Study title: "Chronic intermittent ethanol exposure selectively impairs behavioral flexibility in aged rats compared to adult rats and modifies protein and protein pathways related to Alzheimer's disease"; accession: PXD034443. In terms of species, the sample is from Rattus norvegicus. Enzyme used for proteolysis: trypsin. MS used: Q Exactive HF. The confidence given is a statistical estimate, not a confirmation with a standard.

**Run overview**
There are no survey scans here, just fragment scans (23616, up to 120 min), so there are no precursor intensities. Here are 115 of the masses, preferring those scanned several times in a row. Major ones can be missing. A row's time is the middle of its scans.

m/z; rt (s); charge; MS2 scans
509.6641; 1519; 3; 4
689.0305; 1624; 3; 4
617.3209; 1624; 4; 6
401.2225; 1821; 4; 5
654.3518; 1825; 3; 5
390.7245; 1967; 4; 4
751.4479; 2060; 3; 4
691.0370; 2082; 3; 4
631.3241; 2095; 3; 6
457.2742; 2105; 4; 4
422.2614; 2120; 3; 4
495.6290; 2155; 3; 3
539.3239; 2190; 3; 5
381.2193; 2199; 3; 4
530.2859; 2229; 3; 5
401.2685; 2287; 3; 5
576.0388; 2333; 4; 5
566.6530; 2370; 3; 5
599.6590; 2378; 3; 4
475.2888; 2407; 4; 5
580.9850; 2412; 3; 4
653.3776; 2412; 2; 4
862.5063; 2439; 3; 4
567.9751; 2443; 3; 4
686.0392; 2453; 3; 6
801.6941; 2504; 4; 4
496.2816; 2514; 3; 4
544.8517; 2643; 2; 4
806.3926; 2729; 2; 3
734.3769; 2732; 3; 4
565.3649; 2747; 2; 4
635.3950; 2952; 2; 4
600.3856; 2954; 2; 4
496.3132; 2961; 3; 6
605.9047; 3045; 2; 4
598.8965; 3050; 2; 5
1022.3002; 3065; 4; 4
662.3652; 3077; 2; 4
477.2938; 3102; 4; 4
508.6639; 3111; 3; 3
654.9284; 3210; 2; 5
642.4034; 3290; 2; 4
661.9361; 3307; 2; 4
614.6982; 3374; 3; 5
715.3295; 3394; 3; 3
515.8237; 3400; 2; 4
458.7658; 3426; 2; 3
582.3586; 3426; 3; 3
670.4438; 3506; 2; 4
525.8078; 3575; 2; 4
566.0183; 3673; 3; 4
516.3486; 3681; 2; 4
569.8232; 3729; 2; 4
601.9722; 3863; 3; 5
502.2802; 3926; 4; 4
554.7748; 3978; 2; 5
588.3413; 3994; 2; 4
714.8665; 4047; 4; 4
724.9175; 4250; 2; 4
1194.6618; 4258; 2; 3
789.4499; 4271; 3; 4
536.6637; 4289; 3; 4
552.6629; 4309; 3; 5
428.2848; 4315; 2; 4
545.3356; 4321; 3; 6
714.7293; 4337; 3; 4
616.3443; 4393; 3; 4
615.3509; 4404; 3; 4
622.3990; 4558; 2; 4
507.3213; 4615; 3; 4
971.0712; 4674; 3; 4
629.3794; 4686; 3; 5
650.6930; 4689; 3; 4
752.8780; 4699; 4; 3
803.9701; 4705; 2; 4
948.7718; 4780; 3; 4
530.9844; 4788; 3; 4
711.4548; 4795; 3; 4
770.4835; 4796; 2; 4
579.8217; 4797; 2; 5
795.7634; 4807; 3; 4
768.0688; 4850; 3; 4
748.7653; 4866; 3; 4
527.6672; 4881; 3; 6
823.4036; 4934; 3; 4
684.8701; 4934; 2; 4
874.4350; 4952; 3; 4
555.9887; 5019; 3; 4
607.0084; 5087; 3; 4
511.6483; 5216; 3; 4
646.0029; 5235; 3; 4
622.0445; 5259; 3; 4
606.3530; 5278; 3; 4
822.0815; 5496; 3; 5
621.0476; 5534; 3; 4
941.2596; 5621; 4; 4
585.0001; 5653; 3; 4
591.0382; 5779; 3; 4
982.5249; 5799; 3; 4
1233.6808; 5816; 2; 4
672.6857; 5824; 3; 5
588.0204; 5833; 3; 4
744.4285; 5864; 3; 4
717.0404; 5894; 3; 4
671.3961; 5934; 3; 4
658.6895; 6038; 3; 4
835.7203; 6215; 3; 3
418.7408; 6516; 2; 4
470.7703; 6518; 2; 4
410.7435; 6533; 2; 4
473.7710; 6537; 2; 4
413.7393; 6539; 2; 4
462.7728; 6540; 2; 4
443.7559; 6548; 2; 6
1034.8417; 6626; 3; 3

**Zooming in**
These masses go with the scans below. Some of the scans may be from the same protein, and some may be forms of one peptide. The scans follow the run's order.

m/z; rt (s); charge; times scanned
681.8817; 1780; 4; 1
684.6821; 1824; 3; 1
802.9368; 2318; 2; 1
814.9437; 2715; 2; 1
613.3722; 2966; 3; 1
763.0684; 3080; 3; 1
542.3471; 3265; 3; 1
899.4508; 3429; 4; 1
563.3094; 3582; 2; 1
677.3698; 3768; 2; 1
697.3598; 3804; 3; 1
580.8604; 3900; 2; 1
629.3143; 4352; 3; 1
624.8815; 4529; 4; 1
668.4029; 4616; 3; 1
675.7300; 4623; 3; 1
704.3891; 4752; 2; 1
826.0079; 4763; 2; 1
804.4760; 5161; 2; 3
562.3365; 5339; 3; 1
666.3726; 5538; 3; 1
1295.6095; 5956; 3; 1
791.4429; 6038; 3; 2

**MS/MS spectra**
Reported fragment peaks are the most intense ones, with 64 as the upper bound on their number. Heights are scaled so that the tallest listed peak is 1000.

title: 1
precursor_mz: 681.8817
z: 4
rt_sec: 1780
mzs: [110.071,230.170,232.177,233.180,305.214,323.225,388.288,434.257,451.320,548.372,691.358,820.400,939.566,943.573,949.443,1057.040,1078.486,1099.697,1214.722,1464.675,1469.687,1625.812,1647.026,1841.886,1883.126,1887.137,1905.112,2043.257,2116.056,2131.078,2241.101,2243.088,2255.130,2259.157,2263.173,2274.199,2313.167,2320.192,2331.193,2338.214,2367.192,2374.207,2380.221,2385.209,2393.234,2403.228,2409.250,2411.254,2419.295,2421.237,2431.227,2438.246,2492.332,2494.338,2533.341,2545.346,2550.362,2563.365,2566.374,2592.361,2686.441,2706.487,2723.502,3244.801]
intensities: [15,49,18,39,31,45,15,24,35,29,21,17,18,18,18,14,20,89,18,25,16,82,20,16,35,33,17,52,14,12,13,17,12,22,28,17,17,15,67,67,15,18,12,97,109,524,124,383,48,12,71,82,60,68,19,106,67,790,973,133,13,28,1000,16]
Sequences that fit:
#1 (+304.21)-EQEEEEK(+304.21)DSEK(+304.21)K(+304.21), 0.90
From: Receptor-type tyrosine-protein phosphatase gamma (Ptprg, F1LP13)
Peak annotations:
ion	m/z
tag ion	305.214
b1	434.257
y1	451.320
b3	691.358
b4	820.400
b5	949.443
b6	1078.486
y4	1099.697
y5	1214.722
b8	1625.812
y6	1647.026
b10	1841.886
y8	1905.112
b11	2274.199

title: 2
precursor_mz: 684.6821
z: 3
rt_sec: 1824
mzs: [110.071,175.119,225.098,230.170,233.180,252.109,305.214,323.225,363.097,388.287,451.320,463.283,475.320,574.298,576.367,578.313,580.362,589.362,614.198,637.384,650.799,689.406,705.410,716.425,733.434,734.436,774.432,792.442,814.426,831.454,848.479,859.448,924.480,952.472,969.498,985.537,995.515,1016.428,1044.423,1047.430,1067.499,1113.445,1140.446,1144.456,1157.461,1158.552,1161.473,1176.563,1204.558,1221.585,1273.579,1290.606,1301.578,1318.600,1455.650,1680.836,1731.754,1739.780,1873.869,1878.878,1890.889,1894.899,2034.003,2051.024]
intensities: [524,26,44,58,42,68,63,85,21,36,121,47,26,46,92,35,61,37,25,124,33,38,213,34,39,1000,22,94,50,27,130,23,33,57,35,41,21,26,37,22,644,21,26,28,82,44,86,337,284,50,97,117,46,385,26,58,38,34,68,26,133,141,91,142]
Sequences that fit:
#1 (+304.21)-GTLESC(+57.02)DHNPGEK(+304.21), 0.99
From: Calmodulin-regulated spectrin-associated protein 2 (Camsap2, D4AEC2)
Peak annotations:
ion	m/z
imm. H	110.071
HN internal	252.109
tag ion	305.214
SC(+57.02)D internal	363.097
y1	451.320
b2	463.283
b3	576.367
y2	580.362
y3	637.384
b9-H2O^2	650.799
b4	705.410
y4-H2O	716.425
y4	734.436
b5-H2O	774.432
b5	792.442
y5-NH3	831.454
y5	848.479
a6	924.480
b6	952.472
y6	985.537
b7	1067.499
a8	1176.563
b8	1204.558
a9	1290.606
b9-NH3	1301.578
b9	1318.600
b11-NH3	1455.650

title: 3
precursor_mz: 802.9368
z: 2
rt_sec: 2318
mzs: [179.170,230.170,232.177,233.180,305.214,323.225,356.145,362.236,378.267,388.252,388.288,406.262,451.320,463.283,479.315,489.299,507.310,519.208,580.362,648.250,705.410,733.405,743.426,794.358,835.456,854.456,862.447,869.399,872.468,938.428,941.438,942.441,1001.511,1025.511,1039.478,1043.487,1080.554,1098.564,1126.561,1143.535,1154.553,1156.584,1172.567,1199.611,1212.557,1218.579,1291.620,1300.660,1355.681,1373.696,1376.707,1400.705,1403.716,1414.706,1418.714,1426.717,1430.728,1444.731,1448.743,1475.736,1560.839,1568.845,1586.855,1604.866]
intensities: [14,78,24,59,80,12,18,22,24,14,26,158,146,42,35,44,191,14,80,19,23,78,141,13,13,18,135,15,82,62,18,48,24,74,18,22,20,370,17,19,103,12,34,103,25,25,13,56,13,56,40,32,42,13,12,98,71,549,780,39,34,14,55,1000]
Sequences that fit:
#1 (+304.21)-TTPEEYEK(+304.21), 0.99
From: NmrA-like family domain-containing protein 1 (Fragments) (Nmral1, P86172)
Peak annotations:
ion	m/z
tag ion	305.214
PEE internal	356.145
a1	378.267
b1	406.262
y1	451.320
a2	479.315
b2-H2O	489.299
b2	507.310
PEEY internal	519.208
y2	580.362
PEEYE internal	648.250
a4	705.410
b4	733.405
y3	743.426
y4-H2O	854.456
b5	862.447
y4	872.468
y5	1001.511
b6	1025.511
y6-H2O	1080.554
y6	1098.564
a7	1126.561
b7	1154.553
y7	1199.611
precursor	1604.866

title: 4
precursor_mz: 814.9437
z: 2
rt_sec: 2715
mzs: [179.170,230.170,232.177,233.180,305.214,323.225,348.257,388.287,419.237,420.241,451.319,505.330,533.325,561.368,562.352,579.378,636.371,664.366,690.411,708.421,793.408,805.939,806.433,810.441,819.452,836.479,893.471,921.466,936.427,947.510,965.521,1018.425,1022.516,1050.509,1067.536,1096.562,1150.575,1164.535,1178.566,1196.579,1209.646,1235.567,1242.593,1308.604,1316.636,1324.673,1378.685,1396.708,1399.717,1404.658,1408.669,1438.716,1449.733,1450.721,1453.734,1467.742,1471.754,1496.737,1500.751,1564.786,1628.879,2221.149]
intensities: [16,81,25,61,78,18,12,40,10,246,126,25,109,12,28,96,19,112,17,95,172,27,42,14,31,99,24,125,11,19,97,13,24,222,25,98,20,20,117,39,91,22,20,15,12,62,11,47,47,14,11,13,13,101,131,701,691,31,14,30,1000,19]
Sequences that fit:
#1 (+304.21)-DIMEQEQK(+304.21), 0.99
From: Calmodulin-regulated spectrin-associated protein 2 (Camsap2, D4AEC2)
Peak annotations:
ion	m/z
tag ion	305.214
b1	420.241
y1	451.319
a2	505.330
b2	533.325
y2-H2O	561.368
y2-NH3	562.352
y2	579.378
a3	636.371
b3	664.366
y3-H2O	690.411
y3	708.421
b4	793.408
precursor-H2O^2	805.939
precursor-NH3^2	806.433
y4-NH3	819.452
y4	836.479
a5	893.471
b5	921.466
y5-H2O	947.510
y5	965.521
a6	1022.516
b6	1050.509
y6	1096.562
a7	1150.575
b7	1178.566
y7	1209.646
precursor	1628.879

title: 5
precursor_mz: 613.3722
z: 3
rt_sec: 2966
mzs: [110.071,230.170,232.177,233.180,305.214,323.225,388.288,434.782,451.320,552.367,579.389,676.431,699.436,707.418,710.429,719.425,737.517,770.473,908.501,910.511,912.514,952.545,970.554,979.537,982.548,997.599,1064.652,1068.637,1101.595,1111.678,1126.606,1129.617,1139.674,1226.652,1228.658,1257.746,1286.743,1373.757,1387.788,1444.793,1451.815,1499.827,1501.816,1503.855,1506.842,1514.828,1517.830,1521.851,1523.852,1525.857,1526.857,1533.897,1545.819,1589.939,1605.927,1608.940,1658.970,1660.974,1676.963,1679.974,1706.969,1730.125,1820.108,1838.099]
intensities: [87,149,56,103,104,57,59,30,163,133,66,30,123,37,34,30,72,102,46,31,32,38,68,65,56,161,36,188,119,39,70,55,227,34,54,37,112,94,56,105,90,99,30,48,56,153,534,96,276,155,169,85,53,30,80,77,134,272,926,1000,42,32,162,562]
Sequences that fit:
#1 (+304.21)-K(+304.21)MEAAFTK(+304.21), 0.99
From: Calmodulin-regulated spectrin-associated protein 2 (Camsap2, D4AEC2)
Peak annotations:
ion	m/z
tag ion	305.214
b2^2	434.782
y1	451.320
y2	552.367
y3	699.436
b1	737.517
y4	770.473
y6-H2O	952.545
y6	970.554
b3	997.599
b4	1068.637
y7	1101.595
a5	1111.678
b5	1139.674
b6	1286.743
b7	1387.788
precursor	1838.099

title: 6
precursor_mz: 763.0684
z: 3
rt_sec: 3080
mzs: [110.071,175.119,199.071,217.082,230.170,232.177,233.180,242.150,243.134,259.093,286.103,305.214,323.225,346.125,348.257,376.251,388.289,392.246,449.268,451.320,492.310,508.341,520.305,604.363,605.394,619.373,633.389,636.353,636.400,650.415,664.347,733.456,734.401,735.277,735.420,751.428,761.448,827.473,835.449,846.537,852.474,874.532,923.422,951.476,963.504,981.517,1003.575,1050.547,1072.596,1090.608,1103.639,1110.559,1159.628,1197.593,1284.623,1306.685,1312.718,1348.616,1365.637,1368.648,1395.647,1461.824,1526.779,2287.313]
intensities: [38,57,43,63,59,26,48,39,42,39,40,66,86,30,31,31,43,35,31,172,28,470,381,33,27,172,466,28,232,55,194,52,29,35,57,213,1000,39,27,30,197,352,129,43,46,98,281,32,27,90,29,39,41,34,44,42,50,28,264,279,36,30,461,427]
Sequences that fit:
#1 (+304.21)-SGALQIESSEETDQGK(+304.21), 0.99
From: Receptor-type tyrosine-protein phosphatase S (Ptprs, Q64605)
Peak annotations:
ion	m/z
ES-H2O internal	199.071
ES internal	217.082
LQ internal	242.150
IE internal	243.134
EE internal	259.093
tag ion	305.214
SEE internal	346.125
b1	392.246
b2	449.268
y1	451.320
a3	492.310
y2	508.341
b3	520.305
a4	605.394
y3-NH3	619.373
b4	633.389
y3	636.400
a5	733.456
y4-NH3	734.401
y4	751.428
b5	761.448
y5-NH3	835.449
a6	846.537
y5	852.474
b6	874.532
y6-H2O	963.504
y6	981.517
b7	1003.575
b8-H2O	1072.596
b8	1090.608
y7	1110.559
b9-H2O	1159.628
y8	1197.593
y9	1284.623
b10	1306.685
y10-H2O	1395.647

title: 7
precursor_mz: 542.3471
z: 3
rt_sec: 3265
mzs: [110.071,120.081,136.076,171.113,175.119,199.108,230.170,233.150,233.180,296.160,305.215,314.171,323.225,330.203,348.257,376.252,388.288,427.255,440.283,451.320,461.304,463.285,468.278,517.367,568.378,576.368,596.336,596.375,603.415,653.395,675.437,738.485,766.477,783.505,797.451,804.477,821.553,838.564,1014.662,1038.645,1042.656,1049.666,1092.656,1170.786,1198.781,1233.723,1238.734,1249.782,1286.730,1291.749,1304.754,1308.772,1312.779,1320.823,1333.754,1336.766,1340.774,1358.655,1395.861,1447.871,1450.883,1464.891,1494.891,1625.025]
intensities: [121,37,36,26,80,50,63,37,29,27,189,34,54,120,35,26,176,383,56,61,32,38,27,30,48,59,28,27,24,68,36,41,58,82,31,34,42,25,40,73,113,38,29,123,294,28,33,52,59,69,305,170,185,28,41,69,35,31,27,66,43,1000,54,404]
Sequences that fit:
#1 (+304.21)-ASIVETLK(+304.21)R, 0.90
From: ATP-dependent RNA helicase DHX29 (Dhx29, D3ZHW0)
Peak annotations:
ion	m/z
y1	175.119
tag ion	305.215
a1	348.257
b1	376.252
b2	463.285
b3	576.368
b4	675.437
b5	804.477
y4	821.553
y6	1049.666
y8	1249.782
precursor	1625.025

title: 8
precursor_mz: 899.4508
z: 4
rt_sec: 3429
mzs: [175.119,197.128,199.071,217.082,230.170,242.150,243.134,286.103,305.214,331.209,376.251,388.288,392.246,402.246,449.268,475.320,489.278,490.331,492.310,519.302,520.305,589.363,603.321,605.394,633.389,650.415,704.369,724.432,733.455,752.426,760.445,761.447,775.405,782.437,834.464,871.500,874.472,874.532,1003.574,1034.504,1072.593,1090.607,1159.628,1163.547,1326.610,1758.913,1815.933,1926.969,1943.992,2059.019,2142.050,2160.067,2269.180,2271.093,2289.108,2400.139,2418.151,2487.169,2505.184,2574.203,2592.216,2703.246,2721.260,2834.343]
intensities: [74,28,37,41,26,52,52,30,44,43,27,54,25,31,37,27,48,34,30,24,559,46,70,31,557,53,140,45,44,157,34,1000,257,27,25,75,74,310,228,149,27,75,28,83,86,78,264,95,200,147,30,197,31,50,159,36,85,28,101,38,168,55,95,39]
Against scan 6, the neutral mass is about 1307.59 Da heavier. Shared peaks include that scan's b1, b2, b3, b4, b5, b6, b7 and b8. Moved by the same mass: that scan's y1 to 1758.913 (y13 here), y2 to 1815.933 (y14 here), y3 to 1943.992 (y15 here), y4 to 2059.019 (y16 here), y5 to 2160.067 (y17 here).
Sequences that fit:
#1 (+304.21)-SGALQIESSEETDQGK(+304.21)YEC(+57.02)VATNSAGVR, 0.99
From: Receptor-type tyrosine-protein phosphatase S (Ptprs, Q64605)
Peak annotations:
ion	m/z
y1	175.119
ES-H2O internal	199.071
ES internal	217.082
LQ internal	242.150
IE internal	243.134
tag ion	305.214
y3	331.209
b1	392.246
y4	402.246
b2	449.268
y5	489.278
GK(+304.21) internal	490.331
a3	492.310
b3	520.305
y6	603.321
a4	605.394
b4	633.389
y7	704.369
a5	733.455
b5	761.447
y8	775.405
GK(+304.21)YE internal	782.437
y9	874.472
b6	874.532
b7	1003.574
y10	1034.504
b8-H2O	1072.593
b8	1090.607
b9-H2O	1159.628
y11	1163.547
y12	1326.610
y13	1758.913
y14	1815.933
y15-NH3	1926.969
y15	1943.992
y16	2059.019
y17-H2O	2142.050
y17	2160.067
b16	2269.180
y18-H2O	2271.093
y18	2289.108
y19-H2O	2400.139
y19	2418.151
y20-H2O	2487.169
y20	2505.184
y21-H2O	2574.203
y21	2592.216
y22-H2O	2703.246
y22	2721.260
y23	2834.343

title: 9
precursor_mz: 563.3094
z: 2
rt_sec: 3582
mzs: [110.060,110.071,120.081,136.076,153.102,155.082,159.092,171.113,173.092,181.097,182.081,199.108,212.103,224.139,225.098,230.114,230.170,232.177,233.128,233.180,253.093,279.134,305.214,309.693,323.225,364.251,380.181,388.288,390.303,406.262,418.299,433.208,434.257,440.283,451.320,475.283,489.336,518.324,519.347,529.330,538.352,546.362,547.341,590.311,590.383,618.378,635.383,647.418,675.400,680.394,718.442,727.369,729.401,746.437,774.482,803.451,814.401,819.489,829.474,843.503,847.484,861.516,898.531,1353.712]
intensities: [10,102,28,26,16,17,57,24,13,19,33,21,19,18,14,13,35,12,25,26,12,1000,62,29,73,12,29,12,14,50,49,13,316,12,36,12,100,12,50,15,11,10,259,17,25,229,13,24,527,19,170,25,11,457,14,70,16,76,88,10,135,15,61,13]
Sequences that fit:
#1 (+304.21)-EIAGATPY, 0.99
From: MICOS complex subunit Mic60 (Immt, Q3KR86)
Peak annotations:
ion	m/z
imm. Y	136.076
AT-H2O internal	155.082
TP-CO internal	171.113
AT internal	173.092
TP-H2O internal	181.097
y1	182.081
TP internal	199.108
GAT-H2O internal	212.103
GAT internal	230.114
y2	279.134
tag ion	305.214
y3	380.181
a1	406.262
y4-H2O	433.208
b1	434.257
a2	519.347
b2-H2O	529.330
b2	547.341
a3	590.383
b3	618.378
b4	675.400
a5	718.442
b5	746.437
a6	819.489
b6-H2O	829.474
b6	847.484

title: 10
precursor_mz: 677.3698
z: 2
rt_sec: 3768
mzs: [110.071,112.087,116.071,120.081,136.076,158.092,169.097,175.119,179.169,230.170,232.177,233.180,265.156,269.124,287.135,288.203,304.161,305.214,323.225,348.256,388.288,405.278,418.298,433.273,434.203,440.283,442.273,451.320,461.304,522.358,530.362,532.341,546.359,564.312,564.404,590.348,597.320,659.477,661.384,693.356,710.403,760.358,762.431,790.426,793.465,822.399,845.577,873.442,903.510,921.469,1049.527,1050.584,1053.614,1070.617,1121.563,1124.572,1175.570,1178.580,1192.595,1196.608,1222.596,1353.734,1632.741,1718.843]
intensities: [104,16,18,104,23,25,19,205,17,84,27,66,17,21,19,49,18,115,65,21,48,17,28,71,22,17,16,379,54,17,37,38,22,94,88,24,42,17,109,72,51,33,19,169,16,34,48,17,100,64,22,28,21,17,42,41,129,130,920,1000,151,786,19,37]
Sequences that fit:
#1 (+304.21)-QVEELFER, 0.99
From: General transcription factor II-I (Gtf2i, Q5U2Y1)
Peak annotations:
ion	m/z
imm. R-NH3	112.087
imm. F	120.081
y1-NH3	158.092
y1	175.119
y2-NH3	287.135
y2	304.161
tag ion	305.214
a1	405.278
b1	433.273
y3-NH3	434.203
b2	532.341
y4	564.312
b3	661.384
y5	693.356
a4	762.431
b4	790.426
y6	822.399
b5	903.510
y7	921.469
b6	1050.584
precursor	1353.734

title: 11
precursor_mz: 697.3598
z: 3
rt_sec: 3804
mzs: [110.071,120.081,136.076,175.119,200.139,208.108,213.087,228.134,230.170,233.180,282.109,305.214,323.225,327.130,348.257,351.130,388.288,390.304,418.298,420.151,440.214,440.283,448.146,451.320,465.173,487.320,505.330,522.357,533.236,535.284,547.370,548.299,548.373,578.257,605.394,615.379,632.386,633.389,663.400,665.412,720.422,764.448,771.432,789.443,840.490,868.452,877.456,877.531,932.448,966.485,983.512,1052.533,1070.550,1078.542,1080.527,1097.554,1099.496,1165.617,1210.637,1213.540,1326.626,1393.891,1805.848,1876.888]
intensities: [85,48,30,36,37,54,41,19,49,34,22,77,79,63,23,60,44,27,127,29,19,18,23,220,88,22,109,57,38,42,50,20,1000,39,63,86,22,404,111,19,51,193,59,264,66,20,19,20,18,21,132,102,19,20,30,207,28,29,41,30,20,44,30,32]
Sequences that fit:
#1 (+304.21)-LSQSS(+79.97)PDNITDPK(+304.21), 0.98
From: Calmodulin-regulated spectrin-associated protein 2 (Camsap2, D4AEC2)
Peak annotations:
ion	m/z
NI-CO internal	200.139
PD internal	213.087
NI internal	228.134
tag ion	305.214
PDN internal	327.130
a1	390.304
b1	418.298
PDNI internal	440.214
y1	451.320
b2-H2O	487.320
b2	505.330
y2	548.373
a3	605.394
b3-H2O	615.379
b3	633.389
y3	663.400
b4	720.422
y4	764.448
b5-H3PO4	789.443
y5	877.531
b7	1099.496
b8	1213.540
b9	1326.626

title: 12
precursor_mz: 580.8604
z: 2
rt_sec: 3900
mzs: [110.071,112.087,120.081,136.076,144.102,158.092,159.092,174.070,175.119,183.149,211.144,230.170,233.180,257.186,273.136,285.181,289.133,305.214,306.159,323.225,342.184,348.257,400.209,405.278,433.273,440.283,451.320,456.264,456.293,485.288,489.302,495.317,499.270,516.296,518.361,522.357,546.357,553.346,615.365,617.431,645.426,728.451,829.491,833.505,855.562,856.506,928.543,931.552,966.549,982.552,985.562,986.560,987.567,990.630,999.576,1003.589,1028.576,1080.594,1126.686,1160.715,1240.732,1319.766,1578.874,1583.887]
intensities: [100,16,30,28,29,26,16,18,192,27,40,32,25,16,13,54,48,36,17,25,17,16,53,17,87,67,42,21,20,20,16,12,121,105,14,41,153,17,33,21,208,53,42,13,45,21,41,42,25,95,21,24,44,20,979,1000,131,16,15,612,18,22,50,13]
Sequences that fit:
#1 (+304.21)-QLVPLMR, 0.99
From: FRY microtubule binding protein (Fry, A0A096MKB4)
Peak annotations:
ion	m/z
imm. R-NH3	112.087
y1-NH3	158.092
y1	175.119
y2-NH3	289.133
tag ion	305.214
y2	306.159
PLM internal	342.184
a1	405.278
b1	433.273
y4-NH3	499.270
y4	516.296
a2	518.361
b2	546.357
y5	615.365
a3	617.431
b3	645.426
y6	728.451
b5	855.562
precursor	1160.715

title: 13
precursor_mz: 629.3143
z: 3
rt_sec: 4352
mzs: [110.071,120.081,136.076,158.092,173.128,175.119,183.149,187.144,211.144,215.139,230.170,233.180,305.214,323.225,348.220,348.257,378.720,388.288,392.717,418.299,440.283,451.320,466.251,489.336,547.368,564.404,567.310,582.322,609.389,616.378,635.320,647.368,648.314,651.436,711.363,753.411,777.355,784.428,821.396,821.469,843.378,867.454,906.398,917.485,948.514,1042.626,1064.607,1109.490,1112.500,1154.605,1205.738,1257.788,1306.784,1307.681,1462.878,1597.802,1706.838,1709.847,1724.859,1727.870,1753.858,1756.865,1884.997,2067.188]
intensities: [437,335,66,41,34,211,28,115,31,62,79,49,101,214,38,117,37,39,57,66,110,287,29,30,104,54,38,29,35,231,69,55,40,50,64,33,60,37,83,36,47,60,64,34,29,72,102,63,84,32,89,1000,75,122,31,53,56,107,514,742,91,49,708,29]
Sequences that fit:
#1 (+304.21)-FDSVNLEEAC(+57.02)LER, 0.90
From: Adenylate cyclase type 9 (Adcy9, M0R5U4)
Peak annotations:
ion	m/z
imm. F	120.081
y1-NH3	158.092
y1	175.119
tag ion	305.214
b2	567.310
y5	648.314
b4	753.411
y6	777.355
b5	867.454
y7	906.398

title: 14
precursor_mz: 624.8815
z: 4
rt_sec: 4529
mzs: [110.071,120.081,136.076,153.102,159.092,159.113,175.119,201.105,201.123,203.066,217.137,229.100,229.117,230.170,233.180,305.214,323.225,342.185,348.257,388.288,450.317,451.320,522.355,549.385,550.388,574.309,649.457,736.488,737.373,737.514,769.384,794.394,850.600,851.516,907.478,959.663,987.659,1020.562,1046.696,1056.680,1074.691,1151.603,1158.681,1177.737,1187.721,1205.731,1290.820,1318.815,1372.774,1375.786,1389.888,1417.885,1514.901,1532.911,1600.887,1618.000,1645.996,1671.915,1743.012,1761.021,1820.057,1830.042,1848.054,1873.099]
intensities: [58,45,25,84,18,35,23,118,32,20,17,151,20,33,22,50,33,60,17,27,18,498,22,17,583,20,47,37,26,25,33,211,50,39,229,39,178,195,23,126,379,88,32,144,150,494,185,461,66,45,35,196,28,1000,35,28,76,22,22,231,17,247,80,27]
Sequences that fit:
#1 (+304.21)-K(+304.21)LHSMIVDLDSVVK(+304.21), 0.99
From: MICOS complex subunit Mic60 (Immt, Q3KR86)
Peak annotations:
ion	m/z
imm. H	110.071
DL-CO internal	201.123
DS internal	203.066
DL internal	229.117
tag ion	305.214
y1	451.320
y2	550.388
y3	649.457
y4	736.488
b1	737.514
b2	850.600
y5	851.516
a3	959.663
b3	987.659
a4	1046.696
b4-H2O	1056.680
b4	1074.691
a5	1177.737
b5-H2O	1187.721
b5	1205.731
a6	1290.820
b6	1318.815
a7	1389.888
b7	1417.885
b8-H2O	1514.901
b8	1532.911
a9	1618.000
b9	1645.996
b10-H2O	1743.012
b10	1761.021
a11	1820.057
b11-H2O	1830.042
b11	1848.054

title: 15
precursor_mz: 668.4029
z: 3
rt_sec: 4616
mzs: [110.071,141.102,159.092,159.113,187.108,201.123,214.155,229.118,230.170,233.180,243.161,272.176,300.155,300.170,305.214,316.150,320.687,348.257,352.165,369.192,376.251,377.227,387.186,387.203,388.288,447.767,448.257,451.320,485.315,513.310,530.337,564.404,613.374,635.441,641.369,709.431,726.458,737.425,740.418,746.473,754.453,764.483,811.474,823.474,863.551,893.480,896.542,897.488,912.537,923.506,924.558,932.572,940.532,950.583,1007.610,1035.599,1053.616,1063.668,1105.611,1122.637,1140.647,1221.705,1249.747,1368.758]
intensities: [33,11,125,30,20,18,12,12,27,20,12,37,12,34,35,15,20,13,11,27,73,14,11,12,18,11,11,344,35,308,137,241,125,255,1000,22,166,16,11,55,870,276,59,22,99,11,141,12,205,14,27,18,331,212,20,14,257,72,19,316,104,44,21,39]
Sequences that fit:
#1 (+304.21)-AHQLWLSVEALK(+304.21), 0.99
From: MICOS complex subunit Mic60 (Immt, Q3KR86)
Peak annotations:
ion	m/z
imm. H	110.071
imm. W	159.092
SV-CO internal	159.113
SV internal	187.108
LS internal	201.123
VE internal	229.118
LW-CO internal	272.176
VEA internal	300.155
LW internal	300.170
tag ion	305.214
SVE internal	316.150
a1	348.257
WLS-H2O internal	369.192
b1	376.251
SVEA internal	387.186
WLS internal	387.203
y1	451.320
a2	485.315
b2	513.310
y2	564.404
a3	613.374
y3	635.441
b3	641.369
a4	726.458
b4-NH3	737.425
y4-H2O	746.473
b4	754.453
y4	764.483
y5	863.551
a5	912.537
b5-NH3	923.506
y6-H2O	932.572
b5	940.532
y6	950.583
b6-H2O	1035.599
b6	1053.616
y7	1063.668
b7-H2O	1122.637
b7	1140.647
b8-H2O	1221.705
y8	1249.747
b9	1368.758

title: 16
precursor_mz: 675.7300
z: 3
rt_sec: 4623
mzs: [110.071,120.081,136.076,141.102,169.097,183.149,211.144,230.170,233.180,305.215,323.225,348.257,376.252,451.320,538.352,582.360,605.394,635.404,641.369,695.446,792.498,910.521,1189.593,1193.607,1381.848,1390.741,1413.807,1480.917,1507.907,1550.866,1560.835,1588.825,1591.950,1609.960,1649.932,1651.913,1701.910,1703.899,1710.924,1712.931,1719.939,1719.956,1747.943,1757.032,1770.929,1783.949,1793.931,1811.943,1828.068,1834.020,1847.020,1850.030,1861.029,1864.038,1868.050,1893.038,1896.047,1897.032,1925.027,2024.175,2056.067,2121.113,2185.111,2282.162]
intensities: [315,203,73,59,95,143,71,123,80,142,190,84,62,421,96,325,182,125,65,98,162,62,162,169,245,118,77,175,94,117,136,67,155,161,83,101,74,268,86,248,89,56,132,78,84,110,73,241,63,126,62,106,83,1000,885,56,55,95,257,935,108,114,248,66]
Sequences that fit: none found

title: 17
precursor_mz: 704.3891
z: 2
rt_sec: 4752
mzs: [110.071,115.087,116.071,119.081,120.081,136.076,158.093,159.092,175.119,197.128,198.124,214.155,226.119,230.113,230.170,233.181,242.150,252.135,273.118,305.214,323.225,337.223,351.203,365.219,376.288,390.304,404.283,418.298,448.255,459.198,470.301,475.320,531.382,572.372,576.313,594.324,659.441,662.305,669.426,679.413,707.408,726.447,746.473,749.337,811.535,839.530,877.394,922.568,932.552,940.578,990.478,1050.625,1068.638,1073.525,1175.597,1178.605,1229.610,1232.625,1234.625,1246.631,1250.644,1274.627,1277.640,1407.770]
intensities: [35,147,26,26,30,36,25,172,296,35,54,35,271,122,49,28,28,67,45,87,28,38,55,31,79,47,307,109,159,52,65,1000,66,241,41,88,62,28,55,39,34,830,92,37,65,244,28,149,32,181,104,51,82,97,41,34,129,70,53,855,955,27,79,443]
Sequences that fit:
#1 (+304.21)-IIQSWWDR, 0.90
From: Bcl2-associated agonist of cell death (Bad, O35147)
Peak annotations:
ion	m/z
y1-NH3	158.093
imm. W	159.092
y1	175.119
y2-NH3	273.118
tag ion	305.214
a1	390.304
b1	418.298
y3-NH3	459.198
b2	531.382
b3	659.441
y4	662.305
b4	746.473
y5	749.337
y6	877.394
b5	932.552
y7	990.478
precursor	1407.770

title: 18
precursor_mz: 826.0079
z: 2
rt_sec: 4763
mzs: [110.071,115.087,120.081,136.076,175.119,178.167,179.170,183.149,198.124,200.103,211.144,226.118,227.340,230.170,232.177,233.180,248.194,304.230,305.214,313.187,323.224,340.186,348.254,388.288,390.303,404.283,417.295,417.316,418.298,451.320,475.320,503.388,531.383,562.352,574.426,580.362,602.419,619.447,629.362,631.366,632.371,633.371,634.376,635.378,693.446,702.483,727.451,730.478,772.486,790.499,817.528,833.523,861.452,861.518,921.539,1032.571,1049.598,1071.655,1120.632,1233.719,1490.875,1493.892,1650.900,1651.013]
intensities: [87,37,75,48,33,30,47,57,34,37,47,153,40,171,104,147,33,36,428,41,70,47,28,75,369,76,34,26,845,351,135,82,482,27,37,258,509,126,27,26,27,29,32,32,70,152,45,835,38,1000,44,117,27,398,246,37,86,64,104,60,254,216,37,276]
Sequences that fit:
#1 (+304.21)-LLAQMPLEK(+304.21), 0.99
From: FRY microtubule binding protein (Fry, A0A096MKB4)
Peak annotations:
ion	m/z
PL-CO internal	183.149
AQ internal	200.103
PL internal	211.144
tag ion	305.214
LAQ internal	313.187
PLE internal	340.186
a1	390.303
b1	418.298
y1	451.320
a2	503.388
b2	531.383
y2-H2O	562.352
a3	574.426
y2	580.362
b3	602.419
y3	693.446
a4	702.483
b4	730.478
y4-H2O	772.486
y4	790.499
a5	833.523
b5	861.518
y5	921.539
y6-NH3	1032.571
y6	1049.598
b7	1071.655
y7	1120.632
y8	1233.719
precursor	1651.013

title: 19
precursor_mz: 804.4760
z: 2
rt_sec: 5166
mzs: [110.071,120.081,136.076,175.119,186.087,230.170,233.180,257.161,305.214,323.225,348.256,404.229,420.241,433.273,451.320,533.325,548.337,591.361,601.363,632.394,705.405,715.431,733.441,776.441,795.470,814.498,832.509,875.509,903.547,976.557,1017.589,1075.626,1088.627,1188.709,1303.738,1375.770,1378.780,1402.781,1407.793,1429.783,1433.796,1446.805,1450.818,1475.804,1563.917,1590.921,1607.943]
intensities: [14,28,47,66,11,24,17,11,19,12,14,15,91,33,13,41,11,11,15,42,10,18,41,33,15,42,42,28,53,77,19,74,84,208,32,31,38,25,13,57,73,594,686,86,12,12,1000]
Sequences that fit:
#1 (+304.21)-DIVTVANAVFVR, 0.99
From: Glia-derived nexin (Serpine2, P07092)
Peak annotations:
ion	m/z
imm. F	120.081
y1	175.119
y2-NH3	257.161
tag ion	305.214
y3-NH3	404.229
b1	420.241
b2	533.325
y5	591.361
b3	632.394
y6	705.405
b4-H2O	715.431
b4	733.441
y7	776.441
precursor-H2O^2	795.470
b5-H2O	814.498
b5	832.509
y8	875.509
b6	903.547
y9	976.557
b7	1017.589
y10	1075.626
b8	1088.627
y11	1188.709
precursor	1607.943

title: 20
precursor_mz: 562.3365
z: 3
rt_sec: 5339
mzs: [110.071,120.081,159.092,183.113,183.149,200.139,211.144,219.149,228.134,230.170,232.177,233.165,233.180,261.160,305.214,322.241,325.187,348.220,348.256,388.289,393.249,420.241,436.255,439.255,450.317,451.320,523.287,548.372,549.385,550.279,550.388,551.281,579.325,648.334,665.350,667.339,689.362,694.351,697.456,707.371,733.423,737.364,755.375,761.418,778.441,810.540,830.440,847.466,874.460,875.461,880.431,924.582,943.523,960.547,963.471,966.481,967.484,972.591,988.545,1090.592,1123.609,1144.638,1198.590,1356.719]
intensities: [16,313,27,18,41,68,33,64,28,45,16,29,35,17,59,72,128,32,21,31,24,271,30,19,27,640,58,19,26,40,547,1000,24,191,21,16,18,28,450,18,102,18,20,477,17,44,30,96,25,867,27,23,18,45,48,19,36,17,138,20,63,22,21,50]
Sequences that fit:
#1 (+304.21)-DMPLNIFVK(+304.21), 0.99
From: FRY microtubule binding protein (Fry, A0A096MKB4)
Peak annotations:
ion	m/z
imm. F	120.081
PL-CO internal	183.149
LN-CO internal	200.139
PL internal	211.144
LN internal	228.134
IF-CO internal	233.165
IF internal	261.160
tag ion	305.214
PLN internal	325.187
b1	420.241
y1	451.320
a2	523.287
y2	550.388
b2	551.281
b3	648.334
y3	697.456
a4	733.423
b4	761.418
y4	810.540
a5	847.466
b5	875.461
y5	924.582
a6	960.547
b6	988.545

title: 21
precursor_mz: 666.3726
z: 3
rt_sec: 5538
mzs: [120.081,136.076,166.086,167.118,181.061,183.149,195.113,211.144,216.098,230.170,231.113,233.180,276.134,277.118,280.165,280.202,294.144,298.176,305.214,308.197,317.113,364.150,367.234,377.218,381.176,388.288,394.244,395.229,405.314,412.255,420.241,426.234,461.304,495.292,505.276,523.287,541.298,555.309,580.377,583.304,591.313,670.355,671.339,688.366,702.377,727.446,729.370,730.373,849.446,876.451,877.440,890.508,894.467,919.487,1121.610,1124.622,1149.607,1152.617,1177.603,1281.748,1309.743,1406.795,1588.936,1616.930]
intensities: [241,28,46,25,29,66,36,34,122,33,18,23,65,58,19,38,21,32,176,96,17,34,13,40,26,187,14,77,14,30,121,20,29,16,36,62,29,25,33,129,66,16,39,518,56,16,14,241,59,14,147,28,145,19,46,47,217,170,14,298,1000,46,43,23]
Sequences that fit:
#1 (+304.21)-DYFFK(+304.21)PPISQF, 0.99
From: Adenylate cyclase type 9 (Adcy9, M0R5U4)
Peak annotations:
ion	m/z
imm. F	120.081
imm. Y	136.076
y1	166.086
PP-CO internal	167.118
PI-CO internal	183.149
PP internal	195.113
PI internal	211.144
SQ internal	216.098
y2-H2O	276.134
y2-NH3	277.118
PIS-H2O internal	280.165
y2	294.144
PIS internal	298.176
tag ion	305.214
PPI internal	308.197
y3-NH3	364.150
y3	381.176
PPIS internal	395.229
b1	420.241
PISQ internal	426.234
PPISQ internal	523.287
a2	555.309
FK(+304.21) internal	580.377
b2	583.304
y5	591.313
y6-H2O	670.355
y6-NH3	671.339
y6	688.366
a3	702.377
FFK(+304.21) internal	727.446
b3	730.373
a4	849.446
b4	877.440
YFFK(+304.21) internal	890.508
a5	1281.748
b5	1309.743
b6	1406.795
a8	1588.936
b8	1616.930

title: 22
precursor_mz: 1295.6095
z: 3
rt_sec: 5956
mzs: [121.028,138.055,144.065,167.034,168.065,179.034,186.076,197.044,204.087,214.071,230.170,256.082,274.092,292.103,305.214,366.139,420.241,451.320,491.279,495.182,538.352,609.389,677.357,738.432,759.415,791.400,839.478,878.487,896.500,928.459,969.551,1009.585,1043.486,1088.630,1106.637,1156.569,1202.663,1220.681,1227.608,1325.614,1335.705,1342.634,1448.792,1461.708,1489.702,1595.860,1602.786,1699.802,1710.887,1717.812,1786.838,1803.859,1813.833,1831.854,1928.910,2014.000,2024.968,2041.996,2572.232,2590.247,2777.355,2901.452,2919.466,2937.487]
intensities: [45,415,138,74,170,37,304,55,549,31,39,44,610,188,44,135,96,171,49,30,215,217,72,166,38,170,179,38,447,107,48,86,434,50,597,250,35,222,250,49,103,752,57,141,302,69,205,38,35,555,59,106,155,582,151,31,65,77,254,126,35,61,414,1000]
Sequences that fit:
#1 (+304.21)-DAWNHDLADFLDNPLGTEASK(+304.21) + O-linked sugar of composition HexNAc1Hex1NeuAc2 (+947.323 Da) (site open), 0.90
From: Receptor-type tyrosine-protein phosphatase gamma (Ptprg, F1LP13)
Peak annotations:
ion	m/z
HexNAc fragment oxonium	138.055
HexNAc fragment oxonium	144.065
HexNAc-2H2O oxonium	168.065
HexNAc-H2O oxonium	186.076
HexNAc oxonium	204.087
NeuAc-H2O oxonium	274.092
NeuAc oxonium	292.103
tag ion	305.214
HexHexNAc oxonium	366.139
b1	420.241
y1	451.320
b2	491.279
y2	538.352
y3	609.389
b3	677.357
y4	738.432
b4	791.400
y5	839.478
y6-H2O	878.487
y6	896.500
b5	928.459
y7	1009.585
b6	1043.486
y8-H2O	1088.630
y8	1106.637
b7	1156.569
y9-H2O	1202.663
y9	1220.681
b8	1227.608
b9-NH3	1325.614
y10	1335.705
b9	1342.634
y11	1448.792
a10	1461.708
b10	1489.702
y12	1595.860
b11	1602.786
b12-H2O	1699.802
y13	1710.887
b12	1717.812
a13	1803.859
b13-H2O	1813.833
b13	1831.854
b14	1928.910
a15	2014.000
b15-NH3	2024.968
b15	2041.996
Y0	2937.487

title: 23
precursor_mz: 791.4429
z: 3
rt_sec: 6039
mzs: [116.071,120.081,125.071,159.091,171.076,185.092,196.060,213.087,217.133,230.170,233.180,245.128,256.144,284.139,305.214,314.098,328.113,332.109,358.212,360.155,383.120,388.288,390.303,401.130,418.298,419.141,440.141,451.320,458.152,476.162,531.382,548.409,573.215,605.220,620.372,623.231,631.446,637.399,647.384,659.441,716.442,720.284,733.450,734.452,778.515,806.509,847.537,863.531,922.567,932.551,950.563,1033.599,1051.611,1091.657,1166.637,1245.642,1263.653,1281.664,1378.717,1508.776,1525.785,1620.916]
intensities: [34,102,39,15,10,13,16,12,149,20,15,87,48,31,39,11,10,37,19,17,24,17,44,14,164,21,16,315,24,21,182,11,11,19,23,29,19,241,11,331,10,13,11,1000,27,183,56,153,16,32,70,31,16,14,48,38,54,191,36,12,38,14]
Sequences that fit:
#1 (+304.21)-IIQFGSTDDPFLPWK(+304.21), 0.99
From: Serine hydrolase RBBP9 (Rbbp9, O88350)
Peak annotations:
ion	m/z
imm. F	120.081
imm. W	159.091
DP-CO internal	185.092
DP internal	213.087
PF-CO internal	217.133
PF internal	245.128
PW-CO internal	256.144
PW internal	284.139
tag ion	305.214
TDD-H2O internal	314.098
DDP internal	328.113
TDD internal	332.109
PFL internal	358.212
DPF internal	360.155
a1	390.303
b1	418.298
STDD internal	419.141
y1	451.320
b2	531.382
y2-NH3	620.372
a3	631.446
y2	637.399
b3	659.441
y3-H2O	716.442
y3	734.452
a4	778.515
b4	806.509
y4	847.537
b5	863.531
a6	922.567
b6-H2O	932.551
b6	950.563
b7-H2O	1033.599
b7	1051.611
y6	1091.657
b8	1166.637
b9-H2O	1263.653
b9	1281.664
b10	1378.717
b11	1525.785

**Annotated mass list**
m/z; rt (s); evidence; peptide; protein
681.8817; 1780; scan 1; (+304.21)-EQEEEEK(+304.21)DSEK(+304.21)K(+304.21); Ptprg
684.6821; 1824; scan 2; (+304.21)-GTLESC(+57.02)DHNPGEK(+304.21); Camsap2
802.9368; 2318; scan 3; (+304.21)-TTPEEYEK(+304.21); Nmral1
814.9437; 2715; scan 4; (+304.21)-DIMEQEQK(+304.21); Camsap2
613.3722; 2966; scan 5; (+304.21)-K(+304.21)MEAAFTK(+304.21); Camsap2
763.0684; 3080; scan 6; (+304.21)-SGALQIESSEETDQGK(+304.21); Ptprs
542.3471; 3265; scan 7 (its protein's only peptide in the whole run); (+304.21)-ASIVETLK(+304.21)R; Dhx29 (rests on one peptide)
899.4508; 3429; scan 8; (+304.21)-SGALQIESSEETDQGK(+304.21)YEC(+57.02)VATNSAGVR; Ptprs
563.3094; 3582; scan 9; (+304.21)-EIAGATPY; Immt
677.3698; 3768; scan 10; (+304.21)-QVEELFER; Gtf2i
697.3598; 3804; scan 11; (+304.21)-LSQSS(+79.97)PDNITDPK(+304.21); Camsap2
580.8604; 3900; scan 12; (+304.21)-QLVPLMR; Fry
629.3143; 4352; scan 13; (+304.21)-FDSVNLEEAC(+57.02)LER; Adcy9
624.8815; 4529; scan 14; (+304.21)-K(+304.21)LHSMIVDLDSVVK(+304.21); Immt
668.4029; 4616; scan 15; (+304.21)-AHQLWLSVEALK(+304.21); Immt
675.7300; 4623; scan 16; unknown; -
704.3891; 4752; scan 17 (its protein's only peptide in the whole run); (+304.21)-IIQSWWDR; Bad (rests on one peptide)
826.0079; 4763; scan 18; (+304.21)-LLAQMPLEK(+304.21); Fry
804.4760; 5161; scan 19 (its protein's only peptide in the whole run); (+304.21)-DIVTVANAVFVR; Serpine2 (rests on one peptide)
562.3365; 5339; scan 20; (+304.21)-DMPLNIFVK(+304.21); Fry
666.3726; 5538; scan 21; (+304.21)-DYFFK(+304.21)PPISQF; Adcy9
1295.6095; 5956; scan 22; (+304.21)-DAWNHDLADFLDNPLGTEASK(+304.21) with O-linked sugar of composition HexNAc1Hex1NeuAc2 (+947.323 Da) (unlocalised); Ptprg
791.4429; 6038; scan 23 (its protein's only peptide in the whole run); (+304.21)-IIQFGSTDDPFLPWK(+304.21); Rbbp9 (rests on one peptide)

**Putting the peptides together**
- Scans 1 and 22: 2 peptides of Receptor-type tyrosine-protein phosphatase gamma (Ptprg, F1LP13). These scans cover residues 324-344 and 594-605 of its 1442 residues.
- Scans 2, 4, 5 and 11: 4 peptides of Calmodulin-regulated spectrin-associated protein 2 (Camsap2, D4AEC2). These scans cover residues 194-201, 578-590, 764-771 and 1040-1052 of its 1470 residues.
- Scans 6 and 8: 2 peptides of Receptor-type tyrosine-protein phosphatase S (Ptprs, Q64605). These scans cover residues 189-216 of its 1907 residues.
- Scans 9, 14 and 15: 3 peptides of MICOS complex subunit Mic60 (Immt, Q3KR86). These scans cover residues 268-275, 282-295 and 518-529 of its 609 residues.
- Scans 12, 18 and 20: 3 peptides of FRY microtubule binding protein (Fry, A0A096MKB4). These scans cover residues 494-502, 1014-1020 and 2114-2122 of its 3056 residues.
- Scans 13 and 21: 2 peptides of Adenylate cyclase type 9 (Adcy9, M0R5U4). These scans cover residues 95-107 and 759-769 of its 1373 residues.